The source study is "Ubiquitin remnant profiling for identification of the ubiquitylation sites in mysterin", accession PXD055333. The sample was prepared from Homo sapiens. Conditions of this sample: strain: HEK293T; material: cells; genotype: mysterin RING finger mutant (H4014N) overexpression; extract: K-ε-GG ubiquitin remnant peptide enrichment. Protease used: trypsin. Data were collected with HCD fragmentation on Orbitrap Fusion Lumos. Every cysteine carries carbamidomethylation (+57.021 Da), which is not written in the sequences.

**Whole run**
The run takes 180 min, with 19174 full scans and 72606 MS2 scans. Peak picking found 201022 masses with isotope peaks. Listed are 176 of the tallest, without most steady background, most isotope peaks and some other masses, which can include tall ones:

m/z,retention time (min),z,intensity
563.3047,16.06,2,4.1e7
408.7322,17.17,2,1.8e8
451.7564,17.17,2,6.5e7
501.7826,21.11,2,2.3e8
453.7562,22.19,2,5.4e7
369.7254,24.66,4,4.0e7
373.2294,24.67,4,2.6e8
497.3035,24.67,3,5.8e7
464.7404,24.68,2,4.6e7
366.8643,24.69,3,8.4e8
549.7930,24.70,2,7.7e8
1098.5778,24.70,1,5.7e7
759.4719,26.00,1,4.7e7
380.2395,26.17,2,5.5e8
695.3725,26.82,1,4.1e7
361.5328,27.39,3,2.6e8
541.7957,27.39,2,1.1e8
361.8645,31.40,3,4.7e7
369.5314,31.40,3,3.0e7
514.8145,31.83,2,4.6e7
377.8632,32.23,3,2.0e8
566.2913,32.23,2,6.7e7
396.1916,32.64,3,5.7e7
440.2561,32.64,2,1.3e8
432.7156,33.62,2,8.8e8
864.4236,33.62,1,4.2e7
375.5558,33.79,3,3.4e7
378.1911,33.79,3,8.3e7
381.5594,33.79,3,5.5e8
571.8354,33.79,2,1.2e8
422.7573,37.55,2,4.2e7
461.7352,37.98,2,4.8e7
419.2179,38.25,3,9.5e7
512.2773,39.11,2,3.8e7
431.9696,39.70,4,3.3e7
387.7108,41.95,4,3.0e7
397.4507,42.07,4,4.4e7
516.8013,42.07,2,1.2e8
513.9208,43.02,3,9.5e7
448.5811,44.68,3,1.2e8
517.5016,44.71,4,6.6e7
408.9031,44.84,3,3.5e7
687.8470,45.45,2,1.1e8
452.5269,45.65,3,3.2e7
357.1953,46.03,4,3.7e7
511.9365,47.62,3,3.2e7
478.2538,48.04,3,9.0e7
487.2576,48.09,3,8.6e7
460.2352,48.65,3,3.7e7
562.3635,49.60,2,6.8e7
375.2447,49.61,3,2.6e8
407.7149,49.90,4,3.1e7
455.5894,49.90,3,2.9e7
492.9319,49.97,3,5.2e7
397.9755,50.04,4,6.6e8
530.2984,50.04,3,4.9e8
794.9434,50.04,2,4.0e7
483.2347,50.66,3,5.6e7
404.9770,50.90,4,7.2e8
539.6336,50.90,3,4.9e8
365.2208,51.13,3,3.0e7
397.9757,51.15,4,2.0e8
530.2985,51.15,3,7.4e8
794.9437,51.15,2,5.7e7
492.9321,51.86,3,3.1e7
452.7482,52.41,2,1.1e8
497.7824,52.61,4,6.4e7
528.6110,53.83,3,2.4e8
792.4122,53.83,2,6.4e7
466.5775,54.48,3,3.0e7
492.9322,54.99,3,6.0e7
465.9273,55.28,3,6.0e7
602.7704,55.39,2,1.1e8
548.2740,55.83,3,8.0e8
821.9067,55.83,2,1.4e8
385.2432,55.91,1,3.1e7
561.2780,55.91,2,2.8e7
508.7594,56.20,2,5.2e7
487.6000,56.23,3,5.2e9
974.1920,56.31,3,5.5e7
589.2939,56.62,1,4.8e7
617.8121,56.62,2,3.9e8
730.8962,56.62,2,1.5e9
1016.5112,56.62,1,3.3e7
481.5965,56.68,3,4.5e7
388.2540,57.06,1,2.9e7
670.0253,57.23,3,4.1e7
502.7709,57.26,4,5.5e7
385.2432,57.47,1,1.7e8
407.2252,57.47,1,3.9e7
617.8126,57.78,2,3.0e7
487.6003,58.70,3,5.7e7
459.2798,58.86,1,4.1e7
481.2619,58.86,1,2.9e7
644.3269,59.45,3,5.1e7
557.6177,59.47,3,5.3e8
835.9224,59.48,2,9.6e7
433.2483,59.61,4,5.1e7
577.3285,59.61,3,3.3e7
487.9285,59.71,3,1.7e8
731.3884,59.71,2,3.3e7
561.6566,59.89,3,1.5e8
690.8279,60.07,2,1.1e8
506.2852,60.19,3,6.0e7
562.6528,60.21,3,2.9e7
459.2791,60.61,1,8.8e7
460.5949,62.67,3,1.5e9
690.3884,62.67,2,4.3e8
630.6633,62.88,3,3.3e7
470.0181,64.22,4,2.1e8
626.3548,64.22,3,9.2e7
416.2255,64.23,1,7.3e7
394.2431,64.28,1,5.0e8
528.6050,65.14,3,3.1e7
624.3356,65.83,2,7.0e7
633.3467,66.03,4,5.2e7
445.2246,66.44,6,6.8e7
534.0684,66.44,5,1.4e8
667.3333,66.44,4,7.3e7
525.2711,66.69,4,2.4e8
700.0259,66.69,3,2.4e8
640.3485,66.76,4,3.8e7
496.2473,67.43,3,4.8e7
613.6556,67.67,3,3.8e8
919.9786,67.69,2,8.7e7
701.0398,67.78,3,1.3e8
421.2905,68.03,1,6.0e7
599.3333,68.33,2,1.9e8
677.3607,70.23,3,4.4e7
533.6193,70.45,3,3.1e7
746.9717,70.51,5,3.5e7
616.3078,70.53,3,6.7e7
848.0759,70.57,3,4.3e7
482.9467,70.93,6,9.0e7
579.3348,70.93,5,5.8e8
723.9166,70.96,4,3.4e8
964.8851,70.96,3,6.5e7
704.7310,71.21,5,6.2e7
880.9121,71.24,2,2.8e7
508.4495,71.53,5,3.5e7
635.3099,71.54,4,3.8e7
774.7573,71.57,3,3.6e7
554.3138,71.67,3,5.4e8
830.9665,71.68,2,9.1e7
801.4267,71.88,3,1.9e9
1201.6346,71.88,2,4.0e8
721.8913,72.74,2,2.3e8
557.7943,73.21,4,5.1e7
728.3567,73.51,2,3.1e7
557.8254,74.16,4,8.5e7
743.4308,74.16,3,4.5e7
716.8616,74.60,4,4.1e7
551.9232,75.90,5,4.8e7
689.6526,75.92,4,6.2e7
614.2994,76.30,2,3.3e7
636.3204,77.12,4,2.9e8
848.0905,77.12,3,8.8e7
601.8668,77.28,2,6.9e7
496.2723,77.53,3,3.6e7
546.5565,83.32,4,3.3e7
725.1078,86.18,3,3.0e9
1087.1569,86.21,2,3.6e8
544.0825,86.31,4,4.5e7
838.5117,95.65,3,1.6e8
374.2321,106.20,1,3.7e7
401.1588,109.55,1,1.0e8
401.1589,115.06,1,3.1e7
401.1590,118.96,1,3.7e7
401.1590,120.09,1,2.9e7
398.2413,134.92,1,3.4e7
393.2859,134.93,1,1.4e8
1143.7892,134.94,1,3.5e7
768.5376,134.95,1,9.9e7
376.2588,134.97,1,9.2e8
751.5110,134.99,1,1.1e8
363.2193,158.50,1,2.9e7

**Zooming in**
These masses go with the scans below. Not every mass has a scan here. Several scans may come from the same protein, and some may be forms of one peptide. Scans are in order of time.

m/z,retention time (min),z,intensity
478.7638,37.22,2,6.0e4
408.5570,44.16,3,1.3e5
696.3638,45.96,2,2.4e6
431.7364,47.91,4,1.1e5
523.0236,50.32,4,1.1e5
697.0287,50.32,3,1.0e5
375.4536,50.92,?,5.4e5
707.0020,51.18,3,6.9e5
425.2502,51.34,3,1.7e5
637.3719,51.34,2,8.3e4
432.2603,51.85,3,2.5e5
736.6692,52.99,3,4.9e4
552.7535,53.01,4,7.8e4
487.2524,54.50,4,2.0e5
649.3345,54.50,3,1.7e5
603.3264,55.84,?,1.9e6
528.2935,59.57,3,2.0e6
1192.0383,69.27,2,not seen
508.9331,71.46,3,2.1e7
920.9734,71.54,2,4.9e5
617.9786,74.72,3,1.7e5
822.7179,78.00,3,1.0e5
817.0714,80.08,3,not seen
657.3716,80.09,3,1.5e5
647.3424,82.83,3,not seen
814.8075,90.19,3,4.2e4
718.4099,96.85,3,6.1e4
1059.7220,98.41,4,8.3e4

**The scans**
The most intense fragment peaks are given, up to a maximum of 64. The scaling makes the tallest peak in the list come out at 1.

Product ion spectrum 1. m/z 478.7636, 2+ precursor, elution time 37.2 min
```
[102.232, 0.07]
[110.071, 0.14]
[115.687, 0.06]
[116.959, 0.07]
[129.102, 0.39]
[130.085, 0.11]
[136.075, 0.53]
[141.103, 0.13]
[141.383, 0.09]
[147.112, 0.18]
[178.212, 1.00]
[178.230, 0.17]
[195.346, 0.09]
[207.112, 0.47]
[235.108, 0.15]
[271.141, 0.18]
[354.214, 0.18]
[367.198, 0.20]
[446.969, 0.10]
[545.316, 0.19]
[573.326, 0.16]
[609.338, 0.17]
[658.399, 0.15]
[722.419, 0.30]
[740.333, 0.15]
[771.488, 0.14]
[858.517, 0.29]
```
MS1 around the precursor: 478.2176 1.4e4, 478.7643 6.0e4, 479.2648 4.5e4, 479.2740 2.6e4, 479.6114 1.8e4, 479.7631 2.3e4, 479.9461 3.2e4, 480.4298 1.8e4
Identified fragments:
y1 +K: 147.11
y3 +YG: 367.20
y4 +K[GG]: 609.34
y5 +L: 722.42
b2 +AY: 235.11
y1-H2O: 129.10
y1-NH3: 130.09
a2: 207.11
Imm-Y: 136.08
What it could be:
- AYLK[GG]YGK (secure)

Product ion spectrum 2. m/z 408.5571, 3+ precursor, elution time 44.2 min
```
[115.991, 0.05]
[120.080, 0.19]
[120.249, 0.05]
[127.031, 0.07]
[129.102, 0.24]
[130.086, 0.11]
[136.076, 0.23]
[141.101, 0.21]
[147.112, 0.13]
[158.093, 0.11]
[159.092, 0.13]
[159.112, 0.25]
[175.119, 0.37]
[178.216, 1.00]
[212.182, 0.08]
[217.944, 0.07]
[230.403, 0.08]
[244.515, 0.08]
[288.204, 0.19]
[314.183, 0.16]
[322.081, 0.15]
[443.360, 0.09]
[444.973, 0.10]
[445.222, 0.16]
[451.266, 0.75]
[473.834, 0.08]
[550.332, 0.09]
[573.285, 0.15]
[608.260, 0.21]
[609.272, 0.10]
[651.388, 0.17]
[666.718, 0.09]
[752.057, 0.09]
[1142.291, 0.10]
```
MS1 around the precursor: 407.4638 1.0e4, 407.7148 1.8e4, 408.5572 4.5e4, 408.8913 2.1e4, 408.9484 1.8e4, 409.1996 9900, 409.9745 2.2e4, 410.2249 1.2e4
Identified fragments:
y1 +R: 175.12
y2 +L: 288.20
y3 +Y: 451.27
y4 +V: 550.33
y5 +T: 651.39
b2 +K[GG]A: 314.18
b3 +M: 445.22
b4 +Q: 573.29
y1-NH3: 158.09
Imm-Y: 136.08
What it could be:
- K[GG]AMQTVYLR (secure)

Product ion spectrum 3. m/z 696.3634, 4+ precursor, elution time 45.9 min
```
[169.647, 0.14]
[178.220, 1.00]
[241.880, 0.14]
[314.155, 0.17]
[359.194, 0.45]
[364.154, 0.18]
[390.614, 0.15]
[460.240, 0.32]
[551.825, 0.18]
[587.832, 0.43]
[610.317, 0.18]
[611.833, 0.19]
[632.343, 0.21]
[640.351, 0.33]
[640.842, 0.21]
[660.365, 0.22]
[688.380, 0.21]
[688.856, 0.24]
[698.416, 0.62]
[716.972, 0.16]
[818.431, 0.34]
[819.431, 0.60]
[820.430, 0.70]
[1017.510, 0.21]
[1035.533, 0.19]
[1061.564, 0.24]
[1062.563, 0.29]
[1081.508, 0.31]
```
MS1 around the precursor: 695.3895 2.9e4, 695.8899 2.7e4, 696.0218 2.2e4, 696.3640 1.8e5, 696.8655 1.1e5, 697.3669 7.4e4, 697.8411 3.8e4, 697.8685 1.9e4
Identified fragments: no ion series assigned
What it could be: unidentified

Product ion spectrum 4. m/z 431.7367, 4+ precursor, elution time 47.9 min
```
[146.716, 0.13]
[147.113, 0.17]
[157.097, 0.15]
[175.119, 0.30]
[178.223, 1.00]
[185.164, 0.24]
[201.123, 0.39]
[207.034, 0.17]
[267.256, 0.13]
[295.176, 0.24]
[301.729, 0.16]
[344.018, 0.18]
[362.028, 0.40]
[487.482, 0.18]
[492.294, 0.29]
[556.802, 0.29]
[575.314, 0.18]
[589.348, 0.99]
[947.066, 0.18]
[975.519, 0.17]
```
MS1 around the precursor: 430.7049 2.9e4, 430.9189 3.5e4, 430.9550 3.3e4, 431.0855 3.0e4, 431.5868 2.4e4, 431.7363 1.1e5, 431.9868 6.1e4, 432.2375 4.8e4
Identified fragments:
y1 +R: 175.12
y4 +GLF: 492.29
y5 +P: 589.35
y5^2+: 295.18
y9^2+: 556.80
a2: 201.12
precursor^3+: 575.31
int(GV): 157.10
What it could be:
- VEGVVQHGSK[GG]PGLFR (probable)

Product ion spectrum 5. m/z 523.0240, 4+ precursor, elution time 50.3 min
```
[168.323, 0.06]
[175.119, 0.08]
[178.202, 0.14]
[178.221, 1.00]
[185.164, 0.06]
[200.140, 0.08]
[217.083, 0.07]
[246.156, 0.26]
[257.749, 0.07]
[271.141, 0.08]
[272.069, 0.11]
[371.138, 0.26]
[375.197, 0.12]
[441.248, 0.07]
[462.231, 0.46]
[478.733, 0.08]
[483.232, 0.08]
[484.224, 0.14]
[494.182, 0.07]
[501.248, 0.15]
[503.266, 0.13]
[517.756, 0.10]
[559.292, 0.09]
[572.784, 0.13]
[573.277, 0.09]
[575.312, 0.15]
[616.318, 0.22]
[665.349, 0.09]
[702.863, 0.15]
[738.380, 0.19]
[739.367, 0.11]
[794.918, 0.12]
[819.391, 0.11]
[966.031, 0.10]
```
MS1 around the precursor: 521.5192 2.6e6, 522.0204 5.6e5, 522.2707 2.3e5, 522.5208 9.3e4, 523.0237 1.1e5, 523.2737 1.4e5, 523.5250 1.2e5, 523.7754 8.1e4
Identified fragments:
y1 +R: 175.12
y2 +A: 246.16
y3 +E: 375.20
y4 +S: 462.23
y5 +L: 575.31
y7 +DE: 819.39
y9^2+ +SK: 517.76
y11^2+ +K[GG]Q: 702.86
y12^2+ +A: 738.38
y13^2+ +L: 794.92
b4: 501.25
y10-H2O^2+: 572.78
y10-NH3^2+: 573.28
b2-NH3: 272.07
b3-NH3: 371.14
b4-H2O: 483.23
b4-NH3: 484.22
int(SE): 217.08
What it could be:
- QCVLLAK[GG]QSKDELSEAR (probable)
- QCVLLAKQSK[GG]DELSEAR (outside chance)
Positional isomers that this scan does not fully resolve.

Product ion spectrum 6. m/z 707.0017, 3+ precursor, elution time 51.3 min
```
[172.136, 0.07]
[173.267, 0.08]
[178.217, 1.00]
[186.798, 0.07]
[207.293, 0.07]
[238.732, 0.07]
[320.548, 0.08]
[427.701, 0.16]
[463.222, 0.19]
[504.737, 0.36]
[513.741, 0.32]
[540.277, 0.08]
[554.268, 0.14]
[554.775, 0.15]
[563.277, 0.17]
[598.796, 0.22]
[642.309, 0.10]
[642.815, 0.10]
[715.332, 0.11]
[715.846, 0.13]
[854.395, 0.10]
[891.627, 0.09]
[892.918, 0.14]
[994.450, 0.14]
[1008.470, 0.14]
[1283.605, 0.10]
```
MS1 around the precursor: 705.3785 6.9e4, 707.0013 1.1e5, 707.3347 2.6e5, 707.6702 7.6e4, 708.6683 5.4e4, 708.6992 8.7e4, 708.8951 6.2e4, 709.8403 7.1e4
Identified fragments:
y8: 994.45
b8: 854.40
b8^2+: 427.70
b9^2+ +A: 463.22
b10^2+ +T: 513.74
b11^2+ +V: 563.28
b12^2+ +A: 598.80
b13 +S: 1283.61
b13^2+: 642.31
b10-H2O: 1008.47
b10-H2O^2+: 504.74
b11-H2O^2+: 554.27
b11-H2O^2+ M+1: 554.78
b13^2+ M+1: 642.82
What it could be:
- HYRGPAGDATVASEK[GG]ESVM (probable)

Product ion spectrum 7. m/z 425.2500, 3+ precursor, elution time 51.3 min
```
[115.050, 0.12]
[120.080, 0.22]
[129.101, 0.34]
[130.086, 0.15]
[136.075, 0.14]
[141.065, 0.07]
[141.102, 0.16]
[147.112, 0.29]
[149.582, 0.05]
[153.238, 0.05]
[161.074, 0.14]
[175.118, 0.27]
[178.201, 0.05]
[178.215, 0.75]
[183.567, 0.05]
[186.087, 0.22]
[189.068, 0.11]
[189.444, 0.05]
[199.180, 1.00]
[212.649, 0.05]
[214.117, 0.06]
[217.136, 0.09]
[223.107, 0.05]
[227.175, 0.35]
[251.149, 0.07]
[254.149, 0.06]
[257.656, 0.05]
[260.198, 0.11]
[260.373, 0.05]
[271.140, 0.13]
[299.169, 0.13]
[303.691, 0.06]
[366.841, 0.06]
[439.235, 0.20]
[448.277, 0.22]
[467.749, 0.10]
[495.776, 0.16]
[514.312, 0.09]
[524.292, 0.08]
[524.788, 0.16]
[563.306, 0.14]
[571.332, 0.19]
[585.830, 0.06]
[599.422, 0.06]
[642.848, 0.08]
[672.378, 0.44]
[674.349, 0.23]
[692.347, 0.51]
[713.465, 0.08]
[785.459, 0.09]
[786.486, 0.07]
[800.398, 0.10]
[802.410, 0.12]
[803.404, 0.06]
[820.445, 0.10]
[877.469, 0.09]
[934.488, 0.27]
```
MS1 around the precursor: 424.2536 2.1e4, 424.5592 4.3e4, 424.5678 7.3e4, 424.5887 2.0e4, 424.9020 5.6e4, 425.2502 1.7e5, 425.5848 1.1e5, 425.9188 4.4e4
Identified fragments:
y1 +K: 147.11
y2 +L: 260.20
y4 +ST: 448.28
y5 +D: 563.31
y6 +E: 692.35
y7 +K[GG]: 934.49
y7^2+: 467.75
y8^2+ +L: 524.29
b2 +LL: 227.18
y1-H2O: 129.10
y1-NH3: 130.09
a2: 199.18
What it could be:
- LLLK[GG]EDSTLK (secure)

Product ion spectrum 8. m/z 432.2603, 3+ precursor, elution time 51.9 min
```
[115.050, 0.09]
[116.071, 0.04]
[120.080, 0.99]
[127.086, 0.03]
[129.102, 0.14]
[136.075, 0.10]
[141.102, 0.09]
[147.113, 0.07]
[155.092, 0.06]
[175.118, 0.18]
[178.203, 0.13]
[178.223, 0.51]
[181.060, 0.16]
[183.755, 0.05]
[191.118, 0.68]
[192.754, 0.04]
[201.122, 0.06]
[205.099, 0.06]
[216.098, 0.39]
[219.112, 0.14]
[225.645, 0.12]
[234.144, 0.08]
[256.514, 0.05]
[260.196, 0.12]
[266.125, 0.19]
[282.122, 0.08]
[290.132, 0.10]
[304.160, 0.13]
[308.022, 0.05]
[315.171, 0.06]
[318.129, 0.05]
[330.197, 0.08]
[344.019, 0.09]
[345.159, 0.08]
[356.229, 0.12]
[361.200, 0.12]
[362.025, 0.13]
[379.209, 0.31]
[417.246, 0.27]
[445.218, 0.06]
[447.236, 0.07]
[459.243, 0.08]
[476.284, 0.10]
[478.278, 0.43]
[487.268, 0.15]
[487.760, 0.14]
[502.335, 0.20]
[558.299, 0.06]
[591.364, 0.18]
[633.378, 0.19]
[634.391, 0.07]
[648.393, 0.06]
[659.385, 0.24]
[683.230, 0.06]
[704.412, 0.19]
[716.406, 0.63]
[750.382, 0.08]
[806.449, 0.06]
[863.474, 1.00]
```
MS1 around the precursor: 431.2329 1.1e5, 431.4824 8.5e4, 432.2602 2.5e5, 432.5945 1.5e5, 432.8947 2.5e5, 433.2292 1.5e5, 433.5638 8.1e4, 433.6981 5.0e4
Identified fragments:
y1 +K: 147.11
y2 +L: 260.20
y3 +K[GG]: 502.34
y4 +M: 633.38
y5 +A: 704.41
b2 +HQ: 266.13
b3 +L: 379.21
b4 +V: 478.28
b5 +L: 591.36
y1-H2O: 129.10
b3-H2O: 361.20
What it could be:
- HQLVLAMK[GG]LK (secure)

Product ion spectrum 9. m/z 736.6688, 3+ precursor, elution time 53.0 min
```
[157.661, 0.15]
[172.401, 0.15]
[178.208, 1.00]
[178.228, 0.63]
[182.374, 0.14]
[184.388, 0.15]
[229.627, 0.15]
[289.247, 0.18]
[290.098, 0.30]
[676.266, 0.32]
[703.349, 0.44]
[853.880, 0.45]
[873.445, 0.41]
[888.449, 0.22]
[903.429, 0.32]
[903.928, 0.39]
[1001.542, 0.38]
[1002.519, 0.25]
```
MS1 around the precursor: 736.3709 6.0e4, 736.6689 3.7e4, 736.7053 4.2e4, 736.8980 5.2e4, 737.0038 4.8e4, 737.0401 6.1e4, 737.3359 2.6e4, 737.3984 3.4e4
Identified fragments:
y10^2+: 676.27
y12^2+ +K[GG]L: 853.88
y13^2+ +V: 903.43
b3 +SSD: 290.10
y13^2+ M+1: 903.93
What it could be:
- SSDLVK[GG]LAQECCYHNNR (probable)

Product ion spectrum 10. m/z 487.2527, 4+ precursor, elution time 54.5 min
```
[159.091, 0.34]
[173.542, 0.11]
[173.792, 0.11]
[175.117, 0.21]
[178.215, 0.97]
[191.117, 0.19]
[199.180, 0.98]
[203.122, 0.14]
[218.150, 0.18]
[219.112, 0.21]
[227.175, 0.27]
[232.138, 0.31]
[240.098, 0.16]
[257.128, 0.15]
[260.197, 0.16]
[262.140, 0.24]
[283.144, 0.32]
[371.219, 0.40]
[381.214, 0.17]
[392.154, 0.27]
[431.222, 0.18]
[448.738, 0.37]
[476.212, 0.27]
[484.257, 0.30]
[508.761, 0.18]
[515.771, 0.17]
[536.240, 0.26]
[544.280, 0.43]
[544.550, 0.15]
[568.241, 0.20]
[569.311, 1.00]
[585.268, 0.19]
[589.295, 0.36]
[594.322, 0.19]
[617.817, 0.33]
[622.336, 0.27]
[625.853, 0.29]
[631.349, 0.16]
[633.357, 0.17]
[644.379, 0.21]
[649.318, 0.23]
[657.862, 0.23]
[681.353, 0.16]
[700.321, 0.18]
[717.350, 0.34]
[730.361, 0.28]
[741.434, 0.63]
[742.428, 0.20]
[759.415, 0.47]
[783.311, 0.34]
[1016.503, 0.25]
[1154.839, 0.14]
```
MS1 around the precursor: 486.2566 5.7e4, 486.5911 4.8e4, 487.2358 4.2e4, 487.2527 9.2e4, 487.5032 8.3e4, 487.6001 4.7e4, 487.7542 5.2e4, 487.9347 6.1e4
Identified fragments:
y1 +R: 175.12
y4 +VK[GG]D: 631.35
y5 +Q: 759.42
y6^2+ +H: 448.74
y7^2+ +A: 484.26
y9^2+ +GL: 569.31
y10^2+ +L: 625.85
b4: 568.24
b11-H2O^2+: 649.32
a2: 283.14
What it could be:
- FYEQQLGLAHQVK[GG]DR (secure)

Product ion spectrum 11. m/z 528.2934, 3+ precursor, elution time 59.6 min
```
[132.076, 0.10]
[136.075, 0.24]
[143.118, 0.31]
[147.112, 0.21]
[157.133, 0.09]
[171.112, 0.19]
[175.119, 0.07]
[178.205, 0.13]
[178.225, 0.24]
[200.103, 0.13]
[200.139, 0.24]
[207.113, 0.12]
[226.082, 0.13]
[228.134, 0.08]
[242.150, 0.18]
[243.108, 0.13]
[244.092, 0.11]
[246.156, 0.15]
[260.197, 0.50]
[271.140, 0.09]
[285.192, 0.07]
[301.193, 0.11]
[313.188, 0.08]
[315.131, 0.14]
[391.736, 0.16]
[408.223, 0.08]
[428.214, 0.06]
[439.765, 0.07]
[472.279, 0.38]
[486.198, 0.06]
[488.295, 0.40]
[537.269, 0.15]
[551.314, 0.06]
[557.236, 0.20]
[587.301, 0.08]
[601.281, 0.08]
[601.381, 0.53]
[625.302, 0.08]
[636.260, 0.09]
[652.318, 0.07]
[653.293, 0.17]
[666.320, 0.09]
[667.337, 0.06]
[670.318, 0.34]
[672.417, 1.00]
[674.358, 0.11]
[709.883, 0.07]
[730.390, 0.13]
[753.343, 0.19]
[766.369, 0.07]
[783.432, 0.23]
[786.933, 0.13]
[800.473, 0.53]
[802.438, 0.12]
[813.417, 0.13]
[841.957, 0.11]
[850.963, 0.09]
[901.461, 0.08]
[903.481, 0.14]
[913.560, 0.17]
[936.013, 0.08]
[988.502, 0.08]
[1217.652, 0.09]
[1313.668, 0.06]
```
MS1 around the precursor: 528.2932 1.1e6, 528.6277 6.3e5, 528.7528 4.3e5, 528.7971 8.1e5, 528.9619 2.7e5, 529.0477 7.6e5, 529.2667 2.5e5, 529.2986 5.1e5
Identified fragments:
y1 +R: 175.12
y2 +A: 246.16
y3 +K[GG]: 488.30
y4 +I: 601.38
y4^2+: 301.19
y5 +A: 672.42
y6 +Q: 800.47
y7 +L: 913.56
b2 +NQ: 243.11
b4 +NE: 486.20
b5 +A: 557.24
b6 +L: 670.32
b2-NH3: 226.08
b6-NH3: 653.29
b7-NH3: 766.37
int(QA): 200.10
int(LQ): 242.15
int(NE): 244.09
int(LQA): 313.19
int(NEA): 315.13
int(NEAL): 428.21
What it could be:
- NQNEALLQAIK[GG]AR (secure)

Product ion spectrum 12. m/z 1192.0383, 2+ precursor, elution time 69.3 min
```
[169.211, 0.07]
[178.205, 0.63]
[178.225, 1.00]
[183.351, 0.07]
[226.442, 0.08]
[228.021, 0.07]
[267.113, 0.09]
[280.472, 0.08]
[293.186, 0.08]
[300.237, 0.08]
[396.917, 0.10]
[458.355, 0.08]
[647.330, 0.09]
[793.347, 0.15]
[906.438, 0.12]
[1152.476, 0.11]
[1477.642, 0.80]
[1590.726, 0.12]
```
Identified fragments:
y9: 1152.48
y12 +PID: 1477.64
y13 +I: 1590.73
b6: 793.35
b7 +I: 906.44
What it could be:
- SGQDYK[GG]IPIDNMTNEMEQR (uncertain)

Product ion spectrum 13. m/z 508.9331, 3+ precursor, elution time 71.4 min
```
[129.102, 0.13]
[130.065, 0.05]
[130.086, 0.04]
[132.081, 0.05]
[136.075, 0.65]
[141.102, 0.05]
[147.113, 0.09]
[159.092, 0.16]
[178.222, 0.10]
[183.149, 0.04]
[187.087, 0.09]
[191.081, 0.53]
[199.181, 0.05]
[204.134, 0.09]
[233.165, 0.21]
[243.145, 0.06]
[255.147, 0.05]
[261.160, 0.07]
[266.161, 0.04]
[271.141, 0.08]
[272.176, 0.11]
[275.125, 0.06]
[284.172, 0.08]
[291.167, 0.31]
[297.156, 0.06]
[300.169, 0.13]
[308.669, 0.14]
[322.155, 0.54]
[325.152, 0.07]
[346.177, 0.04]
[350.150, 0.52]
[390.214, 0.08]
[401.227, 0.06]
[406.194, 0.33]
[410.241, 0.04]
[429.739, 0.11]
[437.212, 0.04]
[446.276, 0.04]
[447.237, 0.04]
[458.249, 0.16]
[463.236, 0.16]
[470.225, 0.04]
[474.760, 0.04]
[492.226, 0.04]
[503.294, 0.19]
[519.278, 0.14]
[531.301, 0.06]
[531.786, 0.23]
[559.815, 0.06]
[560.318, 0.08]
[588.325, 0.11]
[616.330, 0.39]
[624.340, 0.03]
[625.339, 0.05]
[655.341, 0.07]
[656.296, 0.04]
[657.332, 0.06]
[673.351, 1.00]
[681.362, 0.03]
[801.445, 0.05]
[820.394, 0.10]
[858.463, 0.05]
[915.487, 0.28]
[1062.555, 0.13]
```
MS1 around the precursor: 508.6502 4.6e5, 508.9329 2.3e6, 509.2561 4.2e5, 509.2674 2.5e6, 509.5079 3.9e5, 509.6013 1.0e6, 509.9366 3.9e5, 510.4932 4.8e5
Identified fragments:
y1 +K: 147.11
y2 +G: 204.13
y3 +S: 291.17
y7: 657.33
y8 +Y: 820.39
y1-H2O: 129.10
y1-NH3: 130.09
Imm-Y: 136.08
What it could be:
- FPSIFIYGHTASGK (favoured)

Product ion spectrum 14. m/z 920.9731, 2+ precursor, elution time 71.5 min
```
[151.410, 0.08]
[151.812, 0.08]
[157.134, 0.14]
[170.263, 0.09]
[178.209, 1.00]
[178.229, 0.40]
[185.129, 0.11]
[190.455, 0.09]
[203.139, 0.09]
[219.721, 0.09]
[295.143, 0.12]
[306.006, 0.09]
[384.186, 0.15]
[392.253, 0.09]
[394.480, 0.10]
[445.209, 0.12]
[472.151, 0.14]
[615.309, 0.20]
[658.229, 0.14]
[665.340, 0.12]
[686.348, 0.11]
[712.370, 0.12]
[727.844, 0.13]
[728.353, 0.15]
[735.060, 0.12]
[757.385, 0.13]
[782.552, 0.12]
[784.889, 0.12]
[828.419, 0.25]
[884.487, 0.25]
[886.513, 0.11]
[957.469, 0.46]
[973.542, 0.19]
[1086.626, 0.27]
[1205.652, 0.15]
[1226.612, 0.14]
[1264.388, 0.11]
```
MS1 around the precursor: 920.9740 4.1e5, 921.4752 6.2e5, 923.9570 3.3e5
Identified fragments:
y2 +LA: 203.14
y10: 884.49
b3 +DSK[GG]: 445.21
b5 +GL: 615.31
b6 +A: 686.35
b7 +A: 757.39
b8 +A: 828.42
b9 +E: 957.47
b12 +PTA: 1226.61
b15^2+ +NGG: 727.84
y2-H2O: 185.13
int(PTAN): 384.19
What it could be:
- DSK[GG]GLAAAEPTANGGLALA (secure)

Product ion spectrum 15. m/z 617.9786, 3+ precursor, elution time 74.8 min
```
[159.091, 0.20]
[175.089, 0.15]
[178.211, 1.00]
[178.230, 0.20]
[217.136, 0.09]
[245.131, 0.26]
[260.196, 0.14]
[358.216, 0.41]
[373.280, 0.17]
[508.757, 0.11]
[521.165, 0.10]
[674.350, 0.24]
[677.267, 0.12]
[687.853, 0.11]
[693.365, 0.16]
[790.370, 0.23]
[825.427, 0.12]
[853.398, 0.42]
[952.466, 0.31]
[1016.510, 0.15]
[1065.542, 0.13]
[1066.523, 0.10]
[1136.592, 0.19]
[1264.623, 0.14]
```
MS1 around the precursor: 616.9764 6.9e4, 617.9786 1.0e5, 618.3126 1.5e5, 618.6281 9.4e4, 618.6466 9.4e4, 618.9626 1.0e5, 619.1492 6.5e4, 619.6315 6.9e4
Identified fragments:
y4: 693.37
y5 +C: 853.40
y6 +V: 952.47
y7 +L: 1065.54
y8 +A: 1136.59
y9 +Q: 1264.62
y13^2+: 825.43
y10-H2O^2+: 687.85
a2: 175.09
What it could be:
- AMGSLQQALVCFEK[GG]R (secure)

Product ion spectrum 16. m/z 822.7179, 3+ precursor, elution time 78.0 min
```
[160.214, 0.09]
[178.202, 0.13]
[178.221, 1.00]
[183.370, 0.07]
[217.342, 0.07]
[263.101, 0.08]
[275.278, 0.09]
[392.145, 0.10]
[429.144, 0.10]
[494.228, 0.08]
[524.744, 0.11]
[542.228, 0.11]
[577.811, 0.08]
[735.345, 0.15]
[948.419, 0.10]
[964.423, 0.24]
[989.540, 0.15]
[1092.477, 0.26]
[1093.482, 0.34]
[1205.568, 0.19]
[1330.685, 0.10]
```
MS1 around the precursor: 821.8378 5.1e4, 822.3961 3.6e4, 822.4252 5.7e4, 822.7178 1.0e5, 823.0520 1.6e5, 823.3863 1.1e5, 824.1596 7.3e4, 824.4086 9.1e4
Identified fragments:
y5: 735.35
y7 +ND: 964.42
y8 +Q: 1092.48
y9 +I: 1205.57
b2 +FD: 263.10
b3 +E: 392.15
b8: 1093.48
What it could be:
- FDELK[GG]MTNPAIQNDFSYYR (probable)

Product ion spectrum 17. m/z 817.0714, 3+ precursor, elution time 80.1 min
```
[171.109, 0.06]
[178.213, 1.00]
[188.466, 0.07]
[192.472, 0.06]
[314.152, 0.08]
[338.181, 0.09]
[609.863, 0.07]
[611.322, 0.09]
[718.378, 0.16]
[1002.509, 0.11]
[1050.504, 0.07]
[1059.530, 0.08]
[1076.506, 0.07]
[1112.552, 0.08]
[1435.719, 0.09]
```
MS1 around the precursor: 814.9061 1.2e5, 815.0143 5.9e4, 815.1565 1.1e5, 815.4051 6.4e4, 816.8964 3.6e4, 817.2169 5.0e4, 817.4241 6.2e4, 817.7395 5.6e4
Identified fragments:
y12: 1435.72
y12^2+: 718.38
y18^2+: 1059.53
y18-H2O^2+: 1050.50
b3-H2O: 314.15
What it could be:
- MSLFYAEATPM[Oxidation]LK[GG]TLSDATTK (uncertain)
- MSLFYAEATPM[Oxidation]LKTLSDATTK[GG] (outside chance)
Positional isomers that this scan does not fully resolve.

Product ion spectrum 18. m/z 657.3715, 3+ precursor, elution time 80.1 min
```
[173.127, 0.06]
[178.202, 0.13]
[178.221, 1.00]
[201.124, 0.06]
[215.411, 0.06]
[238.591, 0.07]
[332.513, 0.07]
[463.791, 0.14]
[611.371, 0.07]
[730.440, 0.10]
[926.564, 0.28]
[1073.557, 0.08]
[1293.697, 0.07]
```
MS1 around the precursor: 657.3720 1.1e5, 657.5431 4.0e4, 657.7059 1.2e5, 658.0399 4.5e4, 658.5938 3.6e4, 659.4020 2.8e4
Identified fragments:
y5: 730.44
y7 +PV: 926.56
y7^2+: 463.79
b2 +IS: 201.12
a2: 173.13
What it could be:
- ISEMIQGLATPVDLK[GG]LK (uncertain)

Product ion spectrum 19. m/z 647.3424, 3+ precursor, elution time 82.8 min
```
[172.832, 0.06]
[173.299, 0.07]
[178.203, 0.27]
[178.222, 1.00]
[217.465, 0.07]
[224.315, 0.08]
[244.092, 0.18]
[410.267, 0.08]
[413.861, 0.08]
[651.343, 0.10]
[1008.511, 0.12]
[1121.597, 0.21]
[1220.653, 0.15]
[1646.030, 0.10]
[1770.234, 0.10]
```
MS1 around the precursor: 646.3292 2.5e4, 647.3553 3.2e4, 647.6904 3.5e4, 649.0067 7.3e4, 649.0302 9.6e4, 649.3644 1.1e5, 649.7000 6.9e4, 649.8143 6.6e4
Identified fragments:
y5: 651.34
y7 +DK[GG]: 1008.51
y8 +L: 1121.60
y9 +V: 1220.65
b2 +DQ: 244.09
What it could be:
- DQTVYIVLDK[GG]AEYLR (probable)

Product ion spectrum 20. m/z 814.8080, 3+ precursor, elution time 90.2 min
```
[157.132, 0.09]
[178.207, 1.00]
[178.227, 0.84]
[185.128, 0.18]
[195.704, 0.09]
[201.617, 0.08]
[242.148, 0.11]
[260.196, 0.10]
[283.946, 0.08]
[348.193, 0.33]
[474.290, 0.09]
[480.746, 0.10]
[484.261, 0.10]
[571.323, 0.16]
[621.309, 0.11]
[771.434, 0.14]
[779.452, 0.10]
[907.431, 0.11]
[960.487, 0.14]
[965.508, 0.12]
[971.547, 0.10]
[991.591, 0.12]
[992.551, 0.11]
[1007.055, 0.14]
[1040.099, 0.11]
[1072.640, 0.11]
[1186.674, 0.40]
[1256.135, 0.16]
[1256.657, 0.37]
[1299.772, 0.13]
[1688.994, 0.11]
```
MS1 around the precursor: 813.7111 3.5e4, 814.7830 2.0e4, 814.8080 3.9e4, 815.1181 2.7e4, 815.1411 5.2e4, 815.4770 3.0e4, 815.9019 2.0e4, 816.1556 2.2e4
Identified fragments:
y2 +LK: 260.20
y10: 1072.64
y11 +N: 1186.67
y12 +L: 1299.77
y18^2+: 991.59
b2 +AL: 185.13
b3 +Y: 348.19
b6-H2O: 571.32
a2: 157.13
What it could be:
- ALYLGAK[GG]AIQLNSNSVQALLLK (probable)

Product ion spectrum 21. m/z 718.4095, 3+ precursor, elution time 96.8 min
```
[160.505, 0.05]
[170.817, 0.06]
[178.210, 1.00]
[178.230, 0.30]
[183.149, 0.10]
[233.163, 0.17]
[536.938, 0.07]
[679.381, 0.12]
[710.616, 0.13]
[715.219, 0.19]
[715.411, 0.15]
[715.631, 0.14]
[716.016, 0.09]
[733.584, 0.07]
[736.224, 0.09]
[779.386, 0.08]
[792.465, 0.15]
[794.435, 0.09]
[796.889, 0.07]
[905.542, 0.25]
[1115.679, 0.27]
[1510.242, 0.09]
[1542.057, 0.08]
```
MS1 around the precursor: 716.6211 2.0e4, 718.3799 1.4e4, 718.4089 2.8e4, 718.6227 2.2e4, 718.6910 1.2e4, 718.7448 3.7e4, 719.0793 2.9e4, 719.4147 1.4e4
Identified fragments:
y6: 679.38
y7 +I: 792.47
y8 +L: 905.54
y10 +PI: 1115.68
b5: 794.44
a2: 233.16
What it could be:
- LFQK[GG]YPFPILINSAFLK (probable)

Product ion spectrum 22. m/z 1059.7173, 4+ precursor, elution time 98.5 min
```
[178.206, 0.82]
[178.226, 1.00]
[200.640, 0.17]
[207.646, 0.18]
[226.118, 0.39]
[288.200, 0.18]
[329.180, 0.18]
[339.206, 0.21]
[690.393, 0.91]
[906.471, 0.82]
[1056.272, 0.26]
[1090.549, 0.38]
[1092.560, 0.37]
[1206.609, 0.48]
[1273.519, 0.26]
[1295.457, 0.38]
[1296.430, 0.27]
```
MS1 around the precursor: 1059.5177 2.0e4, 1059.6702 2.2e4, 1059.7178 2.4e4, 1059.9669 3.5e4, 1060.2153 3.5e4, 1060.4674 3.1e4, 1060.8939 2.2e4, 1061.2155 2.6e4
Identified fragments:
y2 +LR: 288.20
y6: 690.39
y8 +TD: 906.47
y10 +SV: 1092.56
y11 +N: 1206.61
b13: 1295.46
What it could be:
- ACASSETESEAGDIMDQQFEEMNNK[GG]LNSVTDPTGFLR (uncertain)

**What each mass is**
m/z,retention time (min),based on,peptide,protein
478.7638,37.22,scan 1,AYLK[GG]YGK,AGPAT4
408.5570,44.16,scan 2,K[GG]AMQTVYLR,ORC5
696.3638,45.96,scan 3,unknown,-
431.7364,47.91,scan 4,VEGVVQHGSK[GG]PGLFR,INTS7
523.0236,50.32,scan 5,QCVLLAK[GG]QSKDELSEAR (site uncertain),TTC28
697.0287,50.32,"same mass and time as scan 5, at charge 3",QCVLLAK[GG]QSKDELSEAR (site uncertain),TTC28
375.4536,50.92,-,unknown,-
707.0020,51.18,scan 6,HYRGPAGDATVASEK[GG]ESVM,SLC1A5
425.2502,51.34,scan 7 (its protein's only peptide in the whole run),LLLK[GG]EDSTLK,C2orf76 (rests on one peptide)
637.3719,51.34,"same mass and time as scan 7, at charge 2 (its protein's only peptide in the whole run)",LLLK[GG]EDSTLK,C2orf76 (rests on one peptide)
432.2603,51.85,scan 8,HQLVLAMK[GG]LK,TTC28
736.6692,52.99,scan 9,SSDLVK[GG]LAQECCYHNNR,INTS7
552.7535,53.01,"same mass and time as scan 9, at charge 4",SSDLVK[GG]LAQECCYHNNR,INTS7
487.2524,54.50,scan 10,FYEQQLGLAHQVK[GG]DR,TTC28
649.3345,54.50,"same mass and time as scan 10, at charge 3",FYEQQLGLAHQVK[GG]DR,TTC28
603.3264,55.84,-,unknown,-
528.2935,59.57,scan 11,NQNEALLQAIK[GG]AR,TTC4
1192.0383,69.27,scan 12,SGQDYK[GG]IPIDNMTNEMEQR (uncertain),"INTS7, if the peptide is right"
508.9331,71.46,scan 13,FPSIFIYGHTASGK (uncertain),"ORC5, if the peptide is right"
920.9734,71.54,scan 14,DSK[GG]GLAAAEPTANGGLALA,SLC1A5
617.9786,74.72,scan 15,AMGSLQQALVCFEK[GG]R,TTC28
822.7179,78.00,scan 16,FDELK[GG]MTNPAIQNDFSYYR,CYRIB
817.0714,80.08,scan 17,MSLFYAEATPM[Oxidation]LK[GG]TLSDATTK (only a guess),"CYRIB, if the peptide is right"
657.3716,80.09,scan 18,ISEMIQGLATPVDLK[GG]LK (uncertain),"INTS7, if the peptide is right"
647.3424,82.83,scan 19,DQTVYIVLDK[GG]AEYLR,ORC5
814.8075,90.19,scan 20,ALYLGAK[GG]AIQLNSNSVQALLLK,ANAPC7
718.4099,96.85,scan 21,LFQK[GG]YPFPILINSAFLK,INTS7
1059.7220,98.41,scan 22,ACASSETESEAGDIMDQQFEEMNNK[GG]LNSVTDPTGFLR (uncertain),"TTC28, if the peptide is right"

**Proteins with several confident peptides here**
- Scans 2 and 19: 2 peptides of Origin recognition complex subunit 5 (ORC5, O43913). These scans cover residues 117-131 and 263-271 of its 435 residues. Scan 13 may belong here too.
- Scans 4, 9 and 21: 3 peptides of Integrator complex subunit 7 (INTS7, Q9NVH2). These scans cover residues 51-67, 341-357 and 831-845 of its 962 residues. Scans 12 and 18 may belong here too.
- Scans 5, 8, 10 and 15: 4 peptides of Tetratricopeptide repeat protein 28 (TTC28, Q96AY4). These scans cover residues 299-308, 339-355, 736-750 and 929-943 of its 2481 residues. Scan 22 may belong here too.
- Scans 6 and 14: 2 peptides of Neutral amino acid transporter B(0) (SLC1A5, Q15758). These scans cover residues 8-26 and 523-541 of its 541 residues.